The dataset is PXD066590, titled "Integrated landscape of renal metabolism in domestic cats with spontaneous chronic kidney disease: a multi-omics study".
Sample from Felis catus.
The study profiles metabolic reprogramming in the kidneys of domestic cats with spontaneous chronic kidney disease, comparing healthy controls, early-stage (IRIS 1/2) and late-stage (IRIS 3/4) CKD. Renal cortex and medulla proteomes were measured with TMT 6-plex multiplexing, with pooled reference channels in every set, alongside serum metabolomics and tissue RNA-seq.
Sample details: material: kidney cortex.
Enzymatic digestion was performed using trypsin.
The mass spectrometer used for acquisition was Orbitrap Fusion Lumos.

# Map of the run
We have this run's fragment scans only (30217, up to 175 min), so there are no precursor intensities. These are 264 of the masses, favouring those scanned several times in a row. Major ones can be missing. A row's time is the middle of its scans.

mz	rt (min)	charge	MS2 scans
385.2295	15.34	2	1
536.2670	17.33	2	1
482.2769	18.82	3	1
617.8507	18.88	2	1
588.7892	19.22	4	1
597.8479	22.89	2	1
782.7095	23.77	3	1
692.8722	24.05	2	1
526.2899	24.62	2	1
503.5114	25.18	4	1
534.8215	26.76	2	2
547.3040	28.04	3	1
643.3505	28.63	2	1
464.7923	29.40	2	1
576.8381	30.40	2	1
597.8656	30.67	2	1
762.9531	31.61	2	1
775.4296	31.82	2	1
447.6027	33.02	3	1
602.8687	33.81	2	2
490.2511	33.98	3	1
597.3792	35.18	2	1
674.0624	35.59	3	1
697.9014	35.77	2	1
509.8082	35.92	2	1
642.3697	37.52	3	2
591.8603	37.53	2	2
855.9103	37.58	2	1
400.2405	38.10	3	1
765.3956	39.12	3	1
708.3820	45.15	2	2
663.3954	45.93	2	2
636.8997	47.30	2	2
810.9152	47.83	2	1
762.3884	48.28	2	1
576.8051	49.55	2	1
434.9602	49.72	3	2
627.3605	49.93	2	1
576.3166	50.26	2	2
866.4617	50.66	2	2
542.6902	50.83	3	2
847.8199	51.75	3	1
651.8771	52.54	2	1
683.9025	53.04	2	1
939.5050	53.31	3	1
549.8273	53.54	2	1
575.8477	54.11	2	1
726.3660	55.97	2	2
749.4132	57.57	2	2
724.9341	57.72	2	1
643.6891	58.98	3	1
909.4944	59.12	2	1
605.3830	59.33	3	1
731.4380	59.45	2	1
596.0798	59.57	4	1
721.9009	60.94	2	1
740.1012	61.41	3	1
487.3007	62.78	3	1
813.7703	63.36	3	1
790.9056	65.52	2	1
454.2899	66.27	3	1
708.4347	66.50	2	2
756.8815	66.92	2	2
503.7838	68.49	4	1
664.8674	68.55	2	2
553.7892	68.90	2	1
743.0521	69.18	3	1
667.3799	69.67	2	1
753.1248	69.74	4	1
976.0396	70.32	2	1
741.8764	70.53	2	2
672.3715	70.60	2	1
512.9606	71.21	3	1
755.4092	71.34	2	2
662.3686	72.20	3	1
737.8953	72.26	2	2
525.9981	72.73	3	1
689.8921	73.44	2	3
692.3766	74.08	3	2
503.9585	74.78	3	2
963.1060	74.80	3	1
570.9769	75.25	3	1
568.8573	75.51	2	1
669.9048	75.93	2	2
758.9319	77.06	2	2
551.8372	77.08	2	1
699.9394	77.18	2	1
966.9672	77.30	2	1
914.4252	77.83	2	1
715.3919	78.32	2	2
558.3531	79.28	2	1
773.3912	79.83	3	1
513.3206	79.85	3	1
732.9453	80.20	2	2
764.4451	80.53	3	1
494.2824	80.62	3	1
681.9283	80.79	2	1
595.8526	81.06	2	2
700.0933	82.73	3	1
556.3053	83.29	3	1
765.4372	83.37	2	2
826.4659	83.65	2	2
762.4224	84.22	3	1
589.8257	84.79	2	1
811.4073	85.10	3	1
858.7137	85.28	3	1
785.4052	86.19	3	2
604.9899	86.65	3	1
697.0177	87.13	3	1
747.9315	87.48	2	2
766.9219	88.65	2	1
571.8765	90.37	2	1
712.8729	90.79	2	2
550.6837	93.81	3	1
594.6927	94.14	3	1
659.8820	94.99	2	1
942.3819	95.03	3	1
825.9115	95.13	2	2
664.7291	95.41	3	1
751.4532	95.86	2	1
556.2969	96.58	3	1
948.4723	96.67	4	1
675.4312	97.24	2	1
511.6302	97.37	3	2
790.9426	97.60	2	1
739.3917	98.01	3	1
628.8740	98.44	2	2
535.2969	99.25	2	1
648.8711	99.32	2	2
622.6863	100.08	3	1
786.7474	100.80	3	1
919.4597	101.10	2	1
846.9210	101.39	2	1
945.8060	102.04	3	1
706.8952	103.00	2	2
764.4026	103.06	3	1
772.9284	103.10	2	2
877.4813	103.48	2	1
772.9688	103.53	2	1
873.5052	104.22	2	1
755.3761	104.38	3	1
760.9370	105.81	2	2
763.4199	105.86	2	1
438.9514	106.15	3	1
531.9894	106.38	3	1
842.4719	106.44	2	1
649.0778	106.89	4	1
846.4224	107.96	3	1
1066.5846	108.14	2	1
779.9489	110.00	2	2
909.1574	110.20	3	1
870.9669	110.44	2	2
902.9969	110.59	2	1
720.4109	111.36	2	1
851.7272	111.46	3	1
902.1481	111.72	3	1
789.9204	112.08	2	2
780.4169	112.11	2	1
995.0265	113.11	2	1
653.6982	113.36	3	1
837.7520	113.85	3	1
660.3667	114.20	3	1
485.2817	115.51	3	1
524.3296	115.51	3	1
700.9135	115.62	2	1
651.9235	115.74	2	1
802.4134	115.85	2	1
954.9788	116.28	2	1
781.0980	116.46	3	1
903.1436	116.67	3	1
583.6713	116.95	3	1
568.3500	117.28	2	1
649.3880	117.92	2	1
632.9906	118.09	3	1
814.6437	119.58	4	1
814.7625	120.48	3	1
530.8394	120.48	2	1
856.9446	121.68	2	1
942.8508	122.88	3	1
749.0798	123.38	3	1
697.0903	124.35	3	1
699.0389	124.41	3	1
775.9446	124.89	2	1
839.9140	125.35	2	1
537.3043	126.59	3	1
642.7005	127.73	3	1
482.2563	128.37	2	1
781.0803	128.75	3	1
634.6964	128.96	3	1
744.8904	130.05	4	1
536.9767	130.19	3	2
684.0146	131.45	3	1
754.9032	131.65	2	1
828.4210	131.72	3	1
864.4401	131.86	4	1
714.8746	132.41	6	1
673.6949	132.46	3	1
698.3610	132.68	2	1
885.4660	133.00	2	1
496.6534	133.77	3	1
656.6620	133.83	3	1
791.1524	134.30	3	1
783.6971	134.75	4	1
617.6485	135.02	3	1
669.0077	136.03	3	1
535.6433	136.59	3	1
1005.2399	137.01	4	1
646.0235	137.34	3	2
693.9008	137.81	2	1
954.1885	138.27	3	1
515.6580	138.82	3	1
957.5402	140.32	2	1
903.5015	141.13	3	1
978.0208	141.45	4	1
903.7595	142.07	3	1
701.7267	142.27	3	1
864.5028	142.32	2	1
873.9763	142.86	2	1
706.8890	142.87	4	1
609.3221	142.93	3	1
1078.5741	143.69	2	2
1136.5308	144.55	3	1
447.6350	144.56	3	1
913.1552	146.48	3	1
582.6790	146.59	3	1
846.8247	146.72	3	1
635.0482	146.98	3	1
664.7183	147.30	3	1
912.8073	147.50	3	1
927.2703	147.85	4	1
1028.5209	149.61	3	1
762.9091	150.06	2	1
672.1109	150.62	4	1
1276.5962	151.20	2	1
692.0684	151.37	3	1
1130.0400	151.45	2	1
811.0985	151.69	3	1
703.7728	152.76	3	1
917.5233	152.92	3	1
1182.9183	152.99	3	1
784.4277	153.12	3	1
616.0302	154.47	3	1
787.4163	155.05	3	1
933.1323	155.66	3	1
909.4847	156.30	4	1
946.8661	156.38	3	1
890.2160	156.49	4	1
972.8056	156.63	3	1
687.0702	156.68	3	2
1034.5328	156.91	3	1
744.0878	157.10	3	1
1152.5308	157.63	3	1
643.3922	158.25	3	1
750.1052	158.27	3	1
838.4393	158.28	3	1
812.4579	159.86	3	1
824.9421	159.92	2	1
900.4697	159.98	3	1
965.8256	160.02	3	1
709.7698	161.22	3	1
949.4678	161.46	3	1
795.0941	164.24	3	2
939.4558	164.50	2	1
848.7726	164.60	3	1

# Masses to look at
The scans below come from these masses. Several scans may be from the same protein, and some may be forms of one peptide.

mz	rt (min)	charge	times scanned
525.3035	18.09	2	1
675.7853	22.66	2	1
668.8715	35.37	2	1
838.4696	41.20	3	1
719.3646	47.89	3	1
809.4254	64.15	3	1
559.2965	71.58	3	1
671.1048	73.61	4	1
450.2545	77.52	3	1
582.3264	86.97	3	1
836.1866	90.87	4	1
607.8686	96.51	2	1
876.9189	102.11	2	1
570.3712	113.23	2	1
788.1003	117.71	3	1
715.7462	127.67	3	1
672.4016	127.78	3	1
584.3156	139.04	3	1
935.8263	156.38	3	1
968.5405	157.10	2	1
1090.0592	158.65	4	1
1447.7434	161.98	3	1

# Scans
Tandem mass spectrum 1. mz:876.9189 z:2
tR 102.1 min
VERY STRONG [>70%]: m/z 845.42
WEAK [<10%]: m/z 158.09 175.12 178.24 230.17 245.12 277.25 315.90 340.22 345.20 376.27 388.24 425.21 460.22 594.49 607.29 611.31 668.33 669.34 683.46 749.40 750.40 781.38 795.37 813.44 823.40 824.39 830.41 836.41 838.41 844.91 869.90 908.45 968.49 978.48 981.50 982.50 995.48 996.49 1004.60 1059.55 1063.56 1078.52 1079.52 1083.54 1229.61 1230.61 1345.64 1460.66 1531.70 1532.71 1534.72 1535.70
Proposed peptide: (tmt)-DDFTSLSM(ox)VSYSR (confidence 90%)
From: Vitamin D-binding protein (GC, A0ABI7XRM3)
Annotated peaks: 230.17 cleaved tag; 460.22 b2; 175.12 y1; 795.37 b5; 844.91 precursor-CH4SO 2+; 345.20 b1; 611.31 y5; 607.29 b3; 781.38 y7-CH4SO; 1229.61 y11-CH4SO; 908.45 b6; 245.12 y2-NH3; 995.48 b7; 981.50 y9-CH4SO; 425.21 y3; 1078.52 b8-CH4SO; 158.09 y1-NH3

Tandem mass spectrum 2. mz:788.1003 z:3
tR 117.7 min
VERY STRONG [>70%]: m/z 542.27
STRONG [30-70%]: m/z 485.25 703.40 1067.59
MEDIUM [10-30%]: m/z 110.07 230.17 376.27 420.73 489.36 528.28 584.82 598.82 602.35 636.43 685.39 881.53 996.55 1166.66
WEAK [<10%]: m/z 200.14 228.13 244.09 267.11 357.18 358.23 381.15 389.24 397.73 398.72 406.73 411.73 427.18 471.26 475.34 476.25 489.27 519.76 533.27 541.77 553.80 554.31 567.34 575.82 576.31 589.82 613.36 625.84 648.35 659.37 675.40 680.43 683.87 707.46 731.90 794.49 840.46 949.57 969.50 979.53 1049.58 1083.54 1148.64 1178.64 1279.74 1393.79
Proposed peptide: no confident match

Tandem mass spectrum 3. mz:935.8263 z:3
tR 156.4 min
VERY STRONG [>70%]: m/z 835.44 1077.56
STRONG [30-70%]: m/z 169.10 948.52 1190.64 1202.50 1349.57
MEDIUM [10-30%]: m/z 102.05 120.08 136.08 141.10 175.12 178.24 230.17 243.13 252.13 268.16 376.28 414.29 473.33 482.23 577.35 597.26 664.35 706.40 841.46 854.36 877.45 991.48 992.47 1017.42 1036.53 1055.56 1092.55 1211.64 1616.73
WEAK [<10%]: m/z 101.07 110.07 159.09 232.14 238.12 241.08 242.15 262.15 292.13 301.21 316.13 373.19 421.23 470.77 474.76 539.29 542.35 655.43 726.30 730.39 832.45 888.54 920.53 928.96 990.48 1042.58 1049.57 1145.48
Proposed peptide: (tmt)-VSPVNDVDVGVYQLMQSEQLLSR (confidence 90%)
From: Charged multivesicular body protein 7 (CHMP7, A0ABI8A6X1)
Annotated peaks: 230.17 cleaved tag; 136.08 imm(Y); 175.12 y1; 1055.56 b8; 841.46 b6; 102.05 imm(E); 1211.64 b10; 101.07 imm(Q); 832.45 y7; 262.15 y2
Probable co-eluting peptide: (tmt)-ALYEELELPAVFGQYQEDSYGR (3+), giving 232.14 y2; 414.29 b2; 482.23 y4; 577.35 b3; 597.26 y5; 706.40 b4; 726.30 y6; 835.44 b5; 854.36 y7; 948.52 b6; 1017.42 y8; 1077.56 b7; 1145.48 y9; 1190.64 b8; 1202.50 y10; 1349.57 y11; 1616.73 y14

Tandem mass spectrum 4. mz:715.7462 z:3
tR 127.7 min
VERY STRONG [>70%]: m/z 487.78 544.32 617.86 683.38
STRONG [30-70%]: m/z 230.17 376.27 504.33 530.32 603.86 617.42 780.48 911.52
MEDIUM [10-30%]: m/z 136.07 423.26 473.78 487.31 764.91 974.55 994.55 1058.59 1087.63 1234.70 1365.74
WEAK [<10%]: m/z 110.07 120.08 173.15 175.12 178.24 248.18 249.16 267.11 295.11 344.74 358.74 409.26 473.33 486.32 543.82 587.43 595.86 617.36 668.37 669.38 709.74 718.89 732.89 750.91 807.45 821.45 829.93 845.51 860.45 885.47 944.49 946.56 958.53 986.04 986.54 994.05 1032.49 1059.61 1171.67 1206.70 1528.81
Proposed peptide: (tmt)-K(tmt)EEELFMYLQK(tmt) (confidence 99%)
From: Peroxisomal bifunctional enzyme (EHHADH, A0ABI8A615)
Annotated peaks: 617.86 b6 2+; 487.78 b4 2+; 544.32 b5 2+; 683.38 b7 2+; 504.33 y2; 780.48 y4; 617.42 y3; 376.27 y1; 230.17 cleaved tag; 911.52 y5; 764.91 b8 2+; 423.26 b3 2+; 1087.63 b5; 1234.70 b6; 1058.59 y6; 974.55 b4; 136.07 imm(Y); 1365.74 b7; 487.31 y2-NH3; 120.08 imm(F); 358.74 b2 2+; 709.74 precursor-H2O 3+; 1206.70 a6; 267.11 int(MY-CO); 295.11 int(MY); 1171.67 y7; 1528.81 b8; 821.45 b9 2+; 486.32 y2-H2O; 845.51 b3; 946.56 a4; 885.47 b10 2+; 587.43 b1

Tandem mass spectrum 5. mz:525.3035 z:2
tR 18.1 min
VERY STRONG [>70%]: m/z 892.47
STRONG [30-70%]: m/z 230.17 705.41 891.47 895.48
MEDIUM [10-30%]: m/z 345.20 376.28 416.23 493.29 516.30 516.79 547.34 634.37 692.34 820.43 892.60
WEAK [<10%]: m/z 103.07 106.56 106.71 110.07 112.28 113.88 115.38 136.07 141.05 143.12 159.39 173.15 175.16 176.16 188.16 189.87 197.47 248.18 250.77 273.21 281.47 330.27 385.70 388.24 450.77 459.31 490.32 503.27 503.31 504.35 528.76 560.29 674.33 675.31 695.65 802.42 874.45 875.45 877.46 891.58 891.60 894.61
Proposed peptide: not identified

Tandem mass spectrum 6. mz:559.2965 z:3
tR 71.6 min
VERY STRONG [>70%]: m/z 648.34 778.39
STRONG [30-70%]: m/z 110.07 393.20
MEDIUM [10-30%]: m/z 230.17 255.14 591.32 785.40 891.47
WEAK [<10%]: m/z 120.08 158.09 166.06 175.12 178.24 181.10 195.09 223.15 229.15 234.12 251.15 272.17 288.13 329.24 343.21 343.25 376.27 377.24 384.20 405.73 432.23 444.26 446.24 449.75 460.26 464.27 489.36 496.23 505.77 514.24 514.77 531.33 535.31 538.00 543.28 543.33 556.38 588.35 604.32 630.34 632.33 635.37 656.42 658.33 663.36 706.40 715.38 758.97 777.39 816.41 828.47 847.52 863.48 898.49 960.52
Proposed peptide: (tmt)-FSAGADIHGFTAPR (confidence 99%)
From: Peroxisomal bifunctional enzyme (EHHADH, A0ABI8A615)
Annotated peaks: 778.39 b6; 648.34 y6; 110.07 imm(H); 393.20 y7 2+; 891.47 b7; 785.40 y7; 591.32 y5; 230.17 cleaved tag; 255.14 y2-NH3; 449.75 y8 2+; 444.26 y4; 543.28 b9 2+; 663.36 b5; 175.12 y1; 195.09 int(HG); 535.31 b3; 377.24 b1; 251.15 int(IH); 272.17 y2; 464.27 b2; 514.77 b8 2+; 635.37 a5; 120.08 imm(F); 658.33 b11-H2O 2+; 343.21 y3; 863.48 a7; 384.20 y7-H2O 2+; 630.34 y6-H2O; 898.49 y8; 505.77 b8-H2O 2+; 158.09 y1-NH3; 223.15 int(IH-CO)

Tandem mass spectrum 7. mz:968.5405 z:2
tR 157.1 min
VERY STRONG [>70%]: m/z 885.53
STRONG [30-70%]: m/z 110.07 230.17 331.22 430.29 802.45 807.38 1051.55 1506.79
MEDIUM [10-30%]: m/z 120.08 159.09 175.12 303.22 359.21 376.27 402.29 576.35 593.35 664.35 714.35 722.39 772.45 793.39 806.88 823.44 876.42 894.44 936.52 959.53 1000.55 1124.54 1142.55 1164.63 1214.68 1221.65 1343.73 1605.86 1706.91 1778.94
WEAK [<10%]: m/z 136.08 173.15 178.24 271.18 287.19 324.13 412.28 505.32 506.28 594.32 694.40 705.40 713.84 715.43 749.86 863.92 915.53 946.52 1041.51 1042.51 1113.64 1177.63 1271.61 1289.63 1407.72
Proposed peptide: (tmt)-TVYETLDIGWQLLR (confidence 99%)
From: V-type proton ATPase subunit B, brain isoform (PGM1, A0ABI7ZMF7)
Annotated peaks: 885.53 y7; 1051.55 b7; 230.17 cleaved tag; 331.22 b1; 1506.79 y12; 430.29 b2; 175.12 y1; 722.39 b4; 1214.68 y10; 1221.65 b9; 959.53 precursor-H2O 2+; 1343.73 y11; 772.45 y6; 1000.55 y8; 1164.63 b8; 1605.86 y13; 593.35 b3; 823.44 b5; 402.29 a2; 303.22 a1; 159.09 imm(W); 936.52 b6; 1113.64 y9; 694.40 a4; 1407.72 b10; 136.08 imm(Y); 271.18 y2-NH3; 412.28 b2-H2O; 715.43 y5

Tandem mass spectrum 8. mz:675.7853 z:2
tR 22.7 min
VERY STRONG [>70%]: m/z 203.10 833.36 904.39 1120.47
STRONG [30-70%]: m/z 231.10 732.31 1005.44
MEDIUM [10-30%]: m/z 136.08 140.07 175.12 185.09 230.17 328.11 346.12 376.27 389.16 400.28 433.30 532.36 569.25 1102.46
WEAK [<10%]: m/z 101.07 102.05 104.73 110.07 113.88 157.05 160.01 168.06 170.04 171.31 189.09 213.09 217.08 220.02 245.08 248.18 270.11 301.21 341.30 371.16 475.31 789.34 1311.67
Proposed peptide: no peptide assigned

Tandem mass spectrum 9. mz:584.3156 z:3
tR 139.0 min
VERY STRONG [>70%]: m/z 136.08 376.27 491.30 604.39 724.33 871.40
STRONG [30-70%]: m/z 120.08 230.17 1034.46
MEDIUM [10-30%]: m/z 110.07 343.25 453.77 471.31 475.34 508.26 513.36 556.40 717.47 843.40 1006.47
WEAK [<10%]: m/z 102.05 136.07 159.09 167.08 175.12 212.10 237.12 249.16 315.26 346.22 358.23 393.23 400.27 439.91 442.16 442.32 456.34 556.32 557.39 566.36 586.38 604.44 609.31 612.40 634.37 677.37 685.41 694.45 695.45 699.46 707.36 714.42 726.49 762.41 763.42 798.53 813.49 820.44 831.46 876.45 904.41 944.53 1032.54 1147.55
Proposed peptide: (tmt)-YDTDFYILDK(tmt) (confidence 99%)
From: Aspartate--tRNA ligase, cytoplasmic (DARS1, A0ABI7YHC1)
Annotated peaks: 376.27 y1; 491.30 y2; 871.40 b5; 724.33 b4; 604.39 y3; 136.08 imm(Y); 1034.46 b6; 230.17 cleaved tag; 120.08 imm(F); 1006.47 a6; 843.40 a5; 717.47 y4; 508.26 b2; 699.46 y4-H2O; 1147.55 b7; 609.31 b3; 586.38 y3-H2O; 393.23 b1

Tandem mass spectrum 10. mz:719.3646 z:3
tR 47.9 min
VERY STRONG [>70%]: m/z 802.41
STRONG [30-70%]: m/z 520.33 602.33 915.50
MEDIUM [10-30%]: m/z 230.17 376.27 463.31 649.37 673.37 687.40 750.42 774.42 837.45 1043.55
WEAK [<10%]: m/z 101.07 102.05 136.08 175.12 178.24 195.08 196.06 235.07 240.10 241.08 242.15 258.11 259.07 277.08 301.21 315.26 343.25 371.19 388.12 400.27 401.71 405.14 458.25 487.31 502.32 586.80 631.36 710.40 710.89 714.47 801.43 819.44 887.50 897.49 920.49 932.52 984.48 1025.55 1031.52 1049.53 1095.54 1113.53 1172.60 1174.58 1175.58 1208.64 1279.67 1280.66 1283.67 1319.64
Proposed peptide: (tmt)-AVSDAELQEM(ox)STEGSK(tmt) (confidence 99%)
From: Clusterin (CLU, A0ABI7ZKA1)
Annotated peaks: 802.41 b6; 520.33 y3; 915.50 b7; 602.33 b4; 649.37 y4; 230.17 cleaved tag; 673.37 b5; 376.27 y1; 837.45 y6; 1043.55 b8; 750.42 y5; 774.42 a6; 463.31 y2; 400.27 b2; 1172.60 b9; 1049.53 y8-CH4SO; 920.49 y7-CH4SO; 631.36 y4-H2O; 819.44 y6-H2O; 242.15 int(LQ); 258.11 int(QE); 887.50 a7; 984.48 y7; 259.07 int(EM(ox)-H2O); 102.05 imm(E); 301.21 b1; 487.31 b3; 502.32 y3-H2O; 1113.53 y8; 101.07 imm(Q); 371.19 int(ELQ); 405.14 int(QEM(ox)); 897.49 b7-H2O; 1319.64 b10; 235.07 int(M(ox)S); 277.08 int(EM(ox)); 1025.55 b8-H2O; 240.10 int(QE-H2O)

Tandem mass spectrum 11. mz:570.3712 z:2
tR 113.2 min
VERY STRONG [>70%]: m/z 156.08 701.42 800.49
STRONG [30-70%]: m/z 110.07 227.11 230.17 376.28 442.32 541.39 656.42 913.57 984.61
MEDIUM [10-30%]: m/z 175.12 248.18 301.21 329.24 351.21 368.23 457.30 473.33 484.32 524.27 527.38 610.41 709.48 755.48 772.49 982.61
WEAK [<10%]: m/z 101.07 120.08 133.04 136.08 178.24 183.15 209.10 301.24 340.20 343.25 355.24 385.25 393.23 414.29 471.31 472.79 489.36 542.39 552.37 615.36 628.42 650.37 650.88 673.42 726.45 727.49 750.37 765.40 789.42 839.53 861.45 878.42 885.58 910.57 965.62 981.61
Proposed peptide: (tmt)-ALLEVPLR (confidence 99%)
From: Latent-transforming growth factor beta-binding protein 2 (LTBP2, A0A140CWF2)
Annotated peaks: 656.42 b4; 230.17 cleaved tag; 755.48 b5; 175.12 y1; 484.32 y4; 368.23 y3-NH3; 527.38 b3; 301.21 b1; 385.25 y3; 839.53 y7; 414.29 b2; 628.42 a4; 965.62 b7; 726.45 y6; 727.49 a5

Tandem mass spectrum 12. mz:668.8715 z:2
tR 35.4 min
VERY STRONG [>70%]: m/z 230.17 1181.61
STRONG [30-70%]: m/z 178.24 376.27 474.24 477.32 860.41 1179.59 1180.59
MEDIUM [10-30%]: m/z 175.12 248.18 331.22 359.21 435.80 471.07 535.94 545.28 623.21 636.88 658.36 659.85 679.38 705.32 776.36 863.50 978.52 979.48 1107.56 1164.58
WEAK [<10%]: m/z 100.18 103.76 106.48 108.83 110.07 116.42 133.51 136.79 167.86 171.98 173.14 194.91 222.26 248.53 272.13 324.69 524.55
Proposed peptide: (tmt)-EDALSDTK(tmt) (confidence 99%)
From: Clusterin (CLU, A0ABI7ZKA1)
Annotated peaks: 230.17 cleaved tag; 860.41 b6; 477.32 y2; 474.24 b2; 376.27 y1; 863.50 y6; 545.28 b3; 359.21 b1; 679.38 y4; 658.36 b4; 331.22 a1; 978.52 y7

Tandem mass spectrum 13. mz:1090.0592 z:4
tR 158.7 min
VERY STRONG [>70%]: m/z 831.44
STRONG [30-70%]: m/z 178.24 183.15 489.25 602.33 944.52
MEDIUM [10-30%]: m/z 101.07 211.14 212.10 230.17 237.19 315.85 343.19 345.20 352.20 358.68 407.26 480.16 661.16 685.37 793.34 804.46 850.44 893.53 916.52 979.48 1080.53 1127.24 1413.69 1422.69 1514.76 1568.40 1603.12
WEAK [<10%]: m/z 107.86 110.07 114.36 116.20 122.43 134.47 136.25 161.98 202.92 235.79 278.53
Proposed peptide: (tmt)-N(deam)GSITQIPILTM(ox)PNDDITHPIPDLTGYITEGQIYVDR (confidence 75%); another sequence or form (confidence 25%)
From: V-type proton ATPase subunit B, brain isoform (PGM1, A0ABI7ZMF7), if the peptide is right
Annotated peaks: 831.44 b6; 944.52 b7; 183.15 int(IP-CO); 602.33 b4; 489.25 b3; 850.44 y7; 345.20 b1; 211.14 int(IP); 230.17 cleaved tag; 1413.69 y12; 352.20 int(ITH); 685.37 b5-H2O; 916.52 a7; 979.48 y8; 1080.53 y9; 212.10 int(PN); 1514.76 y13; 101.07 imm(Q); 110.07 imm(H)

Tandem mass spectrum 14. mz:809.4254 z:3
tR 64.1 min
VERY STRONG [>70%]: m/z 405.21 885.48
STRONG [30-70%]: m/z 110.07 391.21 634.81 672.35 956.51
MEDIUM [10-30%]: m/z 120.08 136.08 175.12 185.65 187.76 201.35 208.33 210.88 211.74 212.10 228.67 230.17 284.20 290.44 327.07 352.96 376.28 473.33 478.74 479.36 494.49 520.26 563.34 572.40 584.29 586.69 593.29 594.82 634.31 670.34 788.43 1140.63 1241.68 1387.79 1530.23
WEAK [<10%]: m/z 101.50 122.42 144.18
Proposed peptide: (tmt)-GAQADHFTQTALAPGTEVQVR (confidence 90%)
From: Prostaglandin E synthase 3 like (GFM2, A0ABI7WPD0)
Annotated peaks: 885.48 y8; 405.21 b6 2+; 634.81 b10-H2O 2+; 672.35 b5; 956.51 y9; 110.07 imm(H); 478.74 b7 2+; 520.26 b8-H2O 2+; 230.17 cleaved tag; 1140.63 y11; 670.34 b11-H2O 2+; 593.29 b9 2+; 788.43 y7; 175.12 y1; 1241.68 y12; 584.29 b9-H2O 2+; 120.08 imm(F)

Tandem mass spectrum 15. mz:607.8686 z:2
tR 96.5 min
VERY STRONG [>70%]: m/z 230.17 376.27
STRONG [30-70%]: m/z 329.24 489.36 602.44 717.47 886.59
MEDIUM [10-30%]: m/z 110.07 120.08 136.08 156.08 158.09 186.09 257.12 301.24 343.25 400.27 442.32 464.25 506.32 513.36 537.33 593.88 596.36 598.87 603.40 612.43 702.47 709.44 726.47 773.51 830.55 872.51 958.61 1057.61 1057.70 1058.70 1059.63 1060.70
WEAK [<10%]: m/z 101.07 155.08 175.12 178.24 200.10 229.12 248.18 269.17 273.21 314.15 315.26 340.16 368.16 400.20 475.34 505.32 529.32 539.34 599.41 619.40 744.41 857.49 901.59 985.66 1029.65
Proposed peptide: NAAGALDLLK(tmt) (confidence 99%)
From: Transcription elongation factor A1 (TCEA1, A0ABI7Y3J7)
Annotated peaks: 230.17 cleaved tag; 376.27 y1; 489.36 y2; 717.47 y4; 602.44 y3; 958.61 y7; 830.55 y5; 186.09 b2; 506.32 y8-H2O 2+; 257.12 b3; 158.09 a2; 368.16 b5-NH3; 1029.65 y8; 901.59 y6; 314.15 b4; 200.10 int(AAG)

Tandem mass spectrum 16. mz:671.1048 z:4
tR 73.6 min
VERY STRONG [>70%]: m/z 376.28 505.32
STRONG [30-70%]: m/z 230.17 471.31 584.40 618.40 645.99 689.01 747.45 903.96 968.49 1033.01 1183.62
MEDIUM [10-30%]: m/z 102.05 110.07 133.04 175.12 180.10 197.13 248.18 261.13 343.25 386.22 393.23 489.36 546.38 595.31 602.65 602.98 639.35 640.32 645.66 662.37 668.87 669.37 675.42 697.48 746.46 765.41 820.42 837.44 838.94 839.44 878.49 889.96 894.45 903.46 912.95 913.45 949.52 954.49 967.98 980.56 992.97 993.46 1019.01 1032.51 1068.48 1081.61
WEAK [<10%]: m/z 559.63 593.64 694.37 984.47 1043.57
Proposed peptide: (tmt)-LQLLC(cam)GEHRPENEEELEK(tmt) (confidence 99%)
From: Metaxin-1 (A0ABI7X0A5)
Annotated peaks: 376.28 y1; 505.32 y2; 584.40 b3; 230.17 cleaved tag; 618.40 y3; 471.31 b2; 747.45 y4; 993.46 y14 2+ isotope; 697.48 b4; 839.44 b12 2+ isotope; 913.45 y13 2+ isotope; 1032.51 b15 2+; 102.05 imm(E); 602.98 b13 3+ isotope; 133.04 imm(C(cam)); 343.25 b1; 992.97 y14 2+; 967.98 b14 2+; 602.65 b13 3+; 645.66 b14 3+; 894.45 b13-H2O 2+; 912.95 y13 2+; 110.07 imm(H); 903.46 b13 2+; 838.94 b12 2+; 668.87 b9 2+; 1043.57 b7; 559.63 b12 3+
Probable co-eluting peptide: (tmt)-YAMLEEK(tmt) (2+), giving 595.31 b3; 837.44 b5; 878.49 y5; 949.52 y6

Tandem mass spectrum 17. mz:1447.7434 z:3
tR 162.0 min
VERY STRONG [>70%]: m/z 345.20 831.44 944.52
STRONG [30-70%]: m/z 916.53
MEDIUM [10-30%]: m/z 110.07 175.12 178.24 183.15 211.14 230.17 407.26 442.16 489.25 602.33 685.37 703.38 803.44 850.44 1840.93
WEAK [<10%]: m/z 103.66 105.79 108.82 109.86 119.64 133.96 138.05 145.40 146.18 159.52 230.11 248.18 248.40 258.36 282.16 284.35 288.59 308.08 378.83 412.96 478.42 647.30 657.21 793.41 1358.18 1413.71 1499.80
Proposed peptide: (tmt)-N(deam)GSITQIPILTMPNDDITHPIPDLTGYITEGQIYVDR (confidence 90%)
From: V-type proton ATPase subunit B, brain isoform (PGM1, A0ABI7ZMF7)
Annotated peaks: 944.52 b7; 831.44 b6; 345.20 b1; 916.53 a7; 110.07 imm(H); 703.38 b5; 175.12 y1; 442.16 int(PNDD); 602.33 b4; 489.25 b3; 850.44 y7; 230.17 cleaved tag; 803.44 a6; 183.15 int(IP-CO); 685.37 b5-H2O; 211.14 int(IP); 1413.71 y12; 793.41 y6; 647.30 int(PDLTGY); 230.11 int(TQ)

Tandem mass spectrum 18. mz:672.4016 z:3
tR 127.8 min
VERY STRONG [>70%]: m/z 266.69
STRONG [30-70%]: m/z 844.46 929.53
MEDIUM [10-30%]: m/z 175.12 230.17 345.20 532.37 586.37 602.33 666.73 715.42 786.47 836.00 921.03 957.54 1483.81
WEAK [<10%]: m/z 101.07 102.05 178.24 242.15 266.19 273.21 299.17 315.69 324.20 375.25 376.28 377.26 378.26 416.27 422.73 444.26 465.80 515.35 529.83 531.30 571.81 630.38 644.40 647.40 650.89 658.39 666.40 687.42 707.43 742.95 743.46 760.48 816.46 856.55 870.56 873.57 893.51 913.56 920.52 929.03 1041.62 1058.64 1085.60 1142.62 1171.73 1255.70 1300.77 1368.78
Proposed peptide: (tmt)-DVSALELQGLIDK(tmt)R (confidence 99%)
From: Vitamin D-binding protein (GC, A0ABI7XRM3)
Annotated peaks: 266.69 y2 2+; 844.46 b6; 715.42 b5; 602.33 b4; 586.37 y8 2+; 230.17 cleaved tag; 1483.81 b12; 532.37 y2; 957.54 b7; 666.73 precursor-NH3 3+; 345.20 b1; 836.00 y13 2+; 175.12 y1; 786.47 y12 2+; 531.30 b3; 444.26 b2; 743.46 y4-NH3; 913.56 y6-NH3; 666.40 precursor-H2O 3+; 1085.60 b8; 630.38 y3-NH3; 1142.62 b9; 515.35 y2-NH3; 1058.64 y7; 1041.62 y7-NH3; 416.27 a2; 760.48 y4; 650.89 y9 2+; 647.40 y3; 465.80 y6 2+; 707.43 y10 2+; 1171.73 y8; 742.95 y11 2+; 1255.70 b10; 529.83 y7 2+; 1300.77 y9; 102.05 imm(E); 315.69 y3-NH3 2+; 687.42 a5; 324.20 y3 2+; 816.46 a6; 299.17 int(LQG); 1368.78 b11; 873.57 y5; 856.55 y5-NH3; 101.07 imm(Q); 242.15 int(LQ)

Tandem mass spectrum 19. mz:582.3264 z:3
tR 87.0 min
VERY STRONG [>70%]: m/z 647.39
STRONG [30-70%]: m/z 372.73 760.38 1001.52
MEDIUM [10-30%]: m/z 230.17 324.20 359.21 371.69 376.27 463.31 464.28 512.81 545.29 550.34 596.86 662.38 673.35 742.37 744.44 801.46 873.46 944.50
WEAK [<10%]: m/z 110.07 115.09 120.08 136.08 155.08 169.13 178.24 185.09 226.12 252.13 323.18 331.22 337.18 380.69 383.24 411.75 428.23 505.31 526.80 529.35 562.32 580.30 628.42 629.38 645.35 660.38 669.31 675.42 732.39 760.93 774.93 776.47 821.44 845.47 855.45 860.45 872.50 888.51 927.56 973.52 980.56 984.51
Proposed peptide: (tmt)-EWQSLAGPPSSK(tmt) (confidence 99%)
From: Peroxisomal bifunctional enzyme (EHHADH, A0ABI8A615)
Annotated peaks: 647.39 y4; 372.73 y5 2+; 760.38 b4; 1001.52 b7; 944.50 b6; 550.34 y3; 324.20 y4 2+; 742.37 b4-H2O; 673.35 b3; 873.46 b5; 463.31 y2; 744.44 y5; 801.46 y6; 376.27 y1; 230.17 cleaved tag; 545.29 b2; 359.21 b1; 845.47 a5; 155.08 int(GP); 872.50 y7; 855.45 b5-H2O; 226.12 int(AGP); 629.38 y4-H2O; 185.09 int(PS); 645.35 a3; 331.22 a1; 252.13 int(GPP)

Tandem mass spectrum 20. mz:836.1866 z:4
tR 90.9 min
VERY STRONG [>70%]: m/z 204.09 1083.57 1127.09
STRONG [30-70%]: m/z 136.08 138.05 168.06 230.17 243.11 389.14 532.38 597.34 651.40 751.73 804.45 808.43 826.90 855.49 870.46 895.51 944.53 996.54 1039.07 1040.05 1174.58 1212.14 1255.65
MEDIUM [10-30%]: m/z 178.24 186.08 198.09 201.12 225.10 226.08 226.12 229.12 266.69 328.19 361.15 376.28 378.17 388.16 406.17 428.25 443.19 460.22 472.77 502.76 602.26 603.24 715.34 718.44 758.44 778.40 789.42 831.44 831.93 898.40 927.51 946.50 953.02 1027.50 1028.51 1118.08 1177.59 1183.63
Proposed peptide: QNYVDLVSGLSSSSDSSSQVK(tmt)PEADRK(tmt) (confidence 99%)
From: Enoyl-CoA delta isomerase 2 (ECI2, A0ABI8A2R4)
Annotated peaks: 1127.09 y17 2+; 1083.57 y16 2+; 1255.65 y20 2+; 895.51 y12 2+; 597.34 y12 3+; 870.46 y21 3+; 1040.05 y15 2+; 136.08 imm(Y); 230.17 cleaved tag; 808.43 y19 3+; 996.54 y14 2+; 751.73 y17 3+; 389.14 b3-NH3; 944.53 y6; 651.40 y7 2+; 1212.14 y19 2+; 243.11 b2; 532.38 y2; 406.17 b3; 376.28 y1; 789.42 y18 3+; 602.26 b5-H2O; 603.24 b5-NH3; 266.69 y2 2+; 946.50 y23 3+; 378.17 int(YVD); 328.19 int(VDL); 225.10 b2-H2O; 953.02 y13 2+; 226.08 b2-NH3; 831.93 precursor-NH3 4+; 1118.08 y17-H2O 2+; 229.12 int(DL); 715.34 b6-H2O; 472.77 y6 2+; 201.12 int(LS); 388.16 b3-H2O; 927.51 y6-NH3; 718.44 y4; 1183.63 y18 2+

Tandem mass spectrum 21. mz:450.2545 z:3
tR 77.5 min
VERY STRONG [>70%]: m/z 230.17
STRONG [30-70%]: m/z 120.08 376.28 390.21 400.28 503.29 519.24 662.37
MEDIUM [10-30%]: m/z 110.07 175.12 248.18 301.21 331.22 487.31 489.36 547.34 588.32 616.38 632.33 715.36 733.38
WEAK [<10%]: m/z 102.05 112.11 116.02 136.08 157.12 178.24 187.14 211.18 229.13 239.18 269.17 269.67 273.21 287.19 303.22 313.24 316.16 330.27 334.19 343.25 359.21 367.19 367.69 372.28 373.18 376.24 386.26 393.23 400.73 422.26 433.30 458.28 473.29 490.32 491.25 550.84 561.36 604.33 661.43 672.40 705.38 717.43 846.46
Proposed peptide: (tmt)-EC(cam)LTLLSQR (confidence 99%)
From: Metaxin-1 (A0ABI7X0A5)
Annotated peaks: 230.17 cleaved tag; 519.24 b2; 503.29 y4; 390.21 y3; 616.38 y5; 175.12 y1; 331.22 a1; 632.33 b3; 715.36 b4-H2O; 733.38 b4; 491.25 a2; 717.43 y6; 359.21 b1; 102.05 imm(E); 604.33 a3; 846.46 b5; 705.38 a4; 373.18 y3-NH3

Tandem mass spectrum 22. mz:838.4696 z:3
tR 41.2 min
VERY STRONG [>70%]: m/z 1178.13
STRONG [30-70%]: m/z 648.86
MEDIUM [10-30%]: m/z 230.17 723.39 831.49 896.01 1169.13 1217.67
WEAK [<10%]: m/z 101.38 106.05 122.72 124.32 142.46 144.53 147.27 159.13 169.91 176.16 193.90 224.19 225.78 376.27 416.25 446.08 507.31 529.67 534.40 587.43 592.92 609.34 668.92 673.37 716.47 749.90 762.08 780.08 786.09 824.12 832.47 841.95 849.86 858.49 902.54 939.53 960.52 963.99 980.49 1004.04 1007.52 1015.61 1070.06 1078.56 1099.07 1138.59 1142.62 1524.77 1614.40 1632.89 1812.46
Proposed peptide: (tmt)-K(tmt)EDALSDTK(tmt)DSEMK(tmt) (confidence 99%)
From: Clusterin (CLU, A0ABI7ZKA1)
Annotated peaks: 648.86 y7 2+; 230.17 cleaved tag; 896.01 b10 2+; 831.49 b3; 1217.67 b7; 723.39 y4; 376.27 y1; 832.47 precursor-H2O 3+; 841.95 y11 2+; 1004.04 b12 2+; 416.25 b3 2+; 963.99 y13 2+; 609.34 b7 2+; 507.31 y2; 716.47 b2; 1015.61 b5; 902.54 b4; 587.43 b1; 749.90 y9 2+; 939.53 b11 2+

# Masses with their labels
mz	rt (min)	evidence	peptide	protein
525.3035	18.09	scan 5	unlabelled	-
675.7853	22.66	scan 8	unlabelled	-
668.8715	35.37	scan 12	(tmt)-EDALSDTK(tmt)	CLU
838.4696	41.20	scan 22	(tmt)-K(tmt)EDALSDTK(tmt)DSEMK(tmt)	CLU
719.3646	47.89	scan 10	(tmt)-AVSDAELQEM(ox)STEGSK(tmt)	CLU
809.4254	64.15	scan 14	(tmt)-GAQADHFTQTALAPGTEVQVR	GFM2
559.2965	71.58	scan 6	(tmt)-FSAGADIHGFTAPR	EHHADH
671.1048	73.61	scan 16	(tmt)-LQLLC(cam)GEHRPENEEELEK(tmt)	Metaxin-1 (A0ABI7X0A5)
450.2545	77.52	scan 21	(tmt)-EC(cam)LTLLSQR	Metaxin-1 (A0ABI7X0A5)
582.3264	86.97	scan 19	(tmt)-EWQSLAGPPSSK(tmt)	EHHADH
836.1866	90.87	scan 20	QNYVDLVSGLSSSSDSSSQVK(tmt)PEADRK(tmt)	ECI2
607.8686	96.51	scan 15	NAAGALDLLK(tmt)	TCEA1
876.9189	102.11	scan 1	(tmt)-DDFTSLSM(ox)VSYSR	Vitamin D-binding protein (A0ABI7XRM3)
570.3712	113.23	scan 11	(tmt)-ALLEVPLR	LTBP2
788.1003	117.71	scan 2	unlabelled	-
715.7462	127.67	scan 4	(tmt)-K(tmt)EEELFMYLQK(tmt)	EHHADH
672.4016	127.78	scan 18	(tmt)-DVSALELQGLIDK(tmt)R	Vitamin D-binding protein (A0ABI7XRM3)
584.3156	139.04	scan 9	(tmt)-YDTDFYILDK(tmt)	DARS1
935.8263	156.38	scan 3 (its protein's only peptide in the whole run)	(tmt)-VSPVNDVDVGVYQLMQSEQLLSR	CHMP7 (rests on one peptide)
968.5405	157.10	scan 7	(tmt)-TVYETLDIGWQLLR	PGM1
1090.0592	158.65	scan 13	(tmt)-N(deam)GSITQIPILTM(ox)PNDDITHPIPDLTGYITEGQIYVDR (uncertain)	PGM1, if the peptide is right
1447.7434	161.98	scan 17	(tmt)-N(deam)GSITQIPILTMPNDDITHPIPDLTGYITEGQIYVDR	PGM1

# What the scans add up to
- Scans 1 and 18: 2 peptides of Vitamin D-binding protein (GC, A0ABI7XRM3). These scans cover residues 38-50 and 432-445 of its 474 residues.
- Scans 4, 6 and 19: 3 peptides of Peroxisomal bifunctional enzyme (EHHADH, A0ABI8A615). These scans cover residues 140-153, 334-344 and 794-805 of its 806 residues.
- Scans 7 and 17: 2 peptides of V-type proton ATPase subunit B, brain isoform (PGM1, A0ABI7ZMF7). These scans cover residues 503-539 and 630-643 of its 669 residues. Scan 13 may belong here too.
- Scans 10, 12 and 22: 3 peptides of Clusterin (CLU, A0ABI7ZKA1). These scans cover residues 35-50 and 91-104 of its 458 residues.
- Scans 16 and 21: 2 peptides of Metaxin-1 (A0ABI7X0A5). These scans cover residues 328-345 and 353-361 of its 494 residues.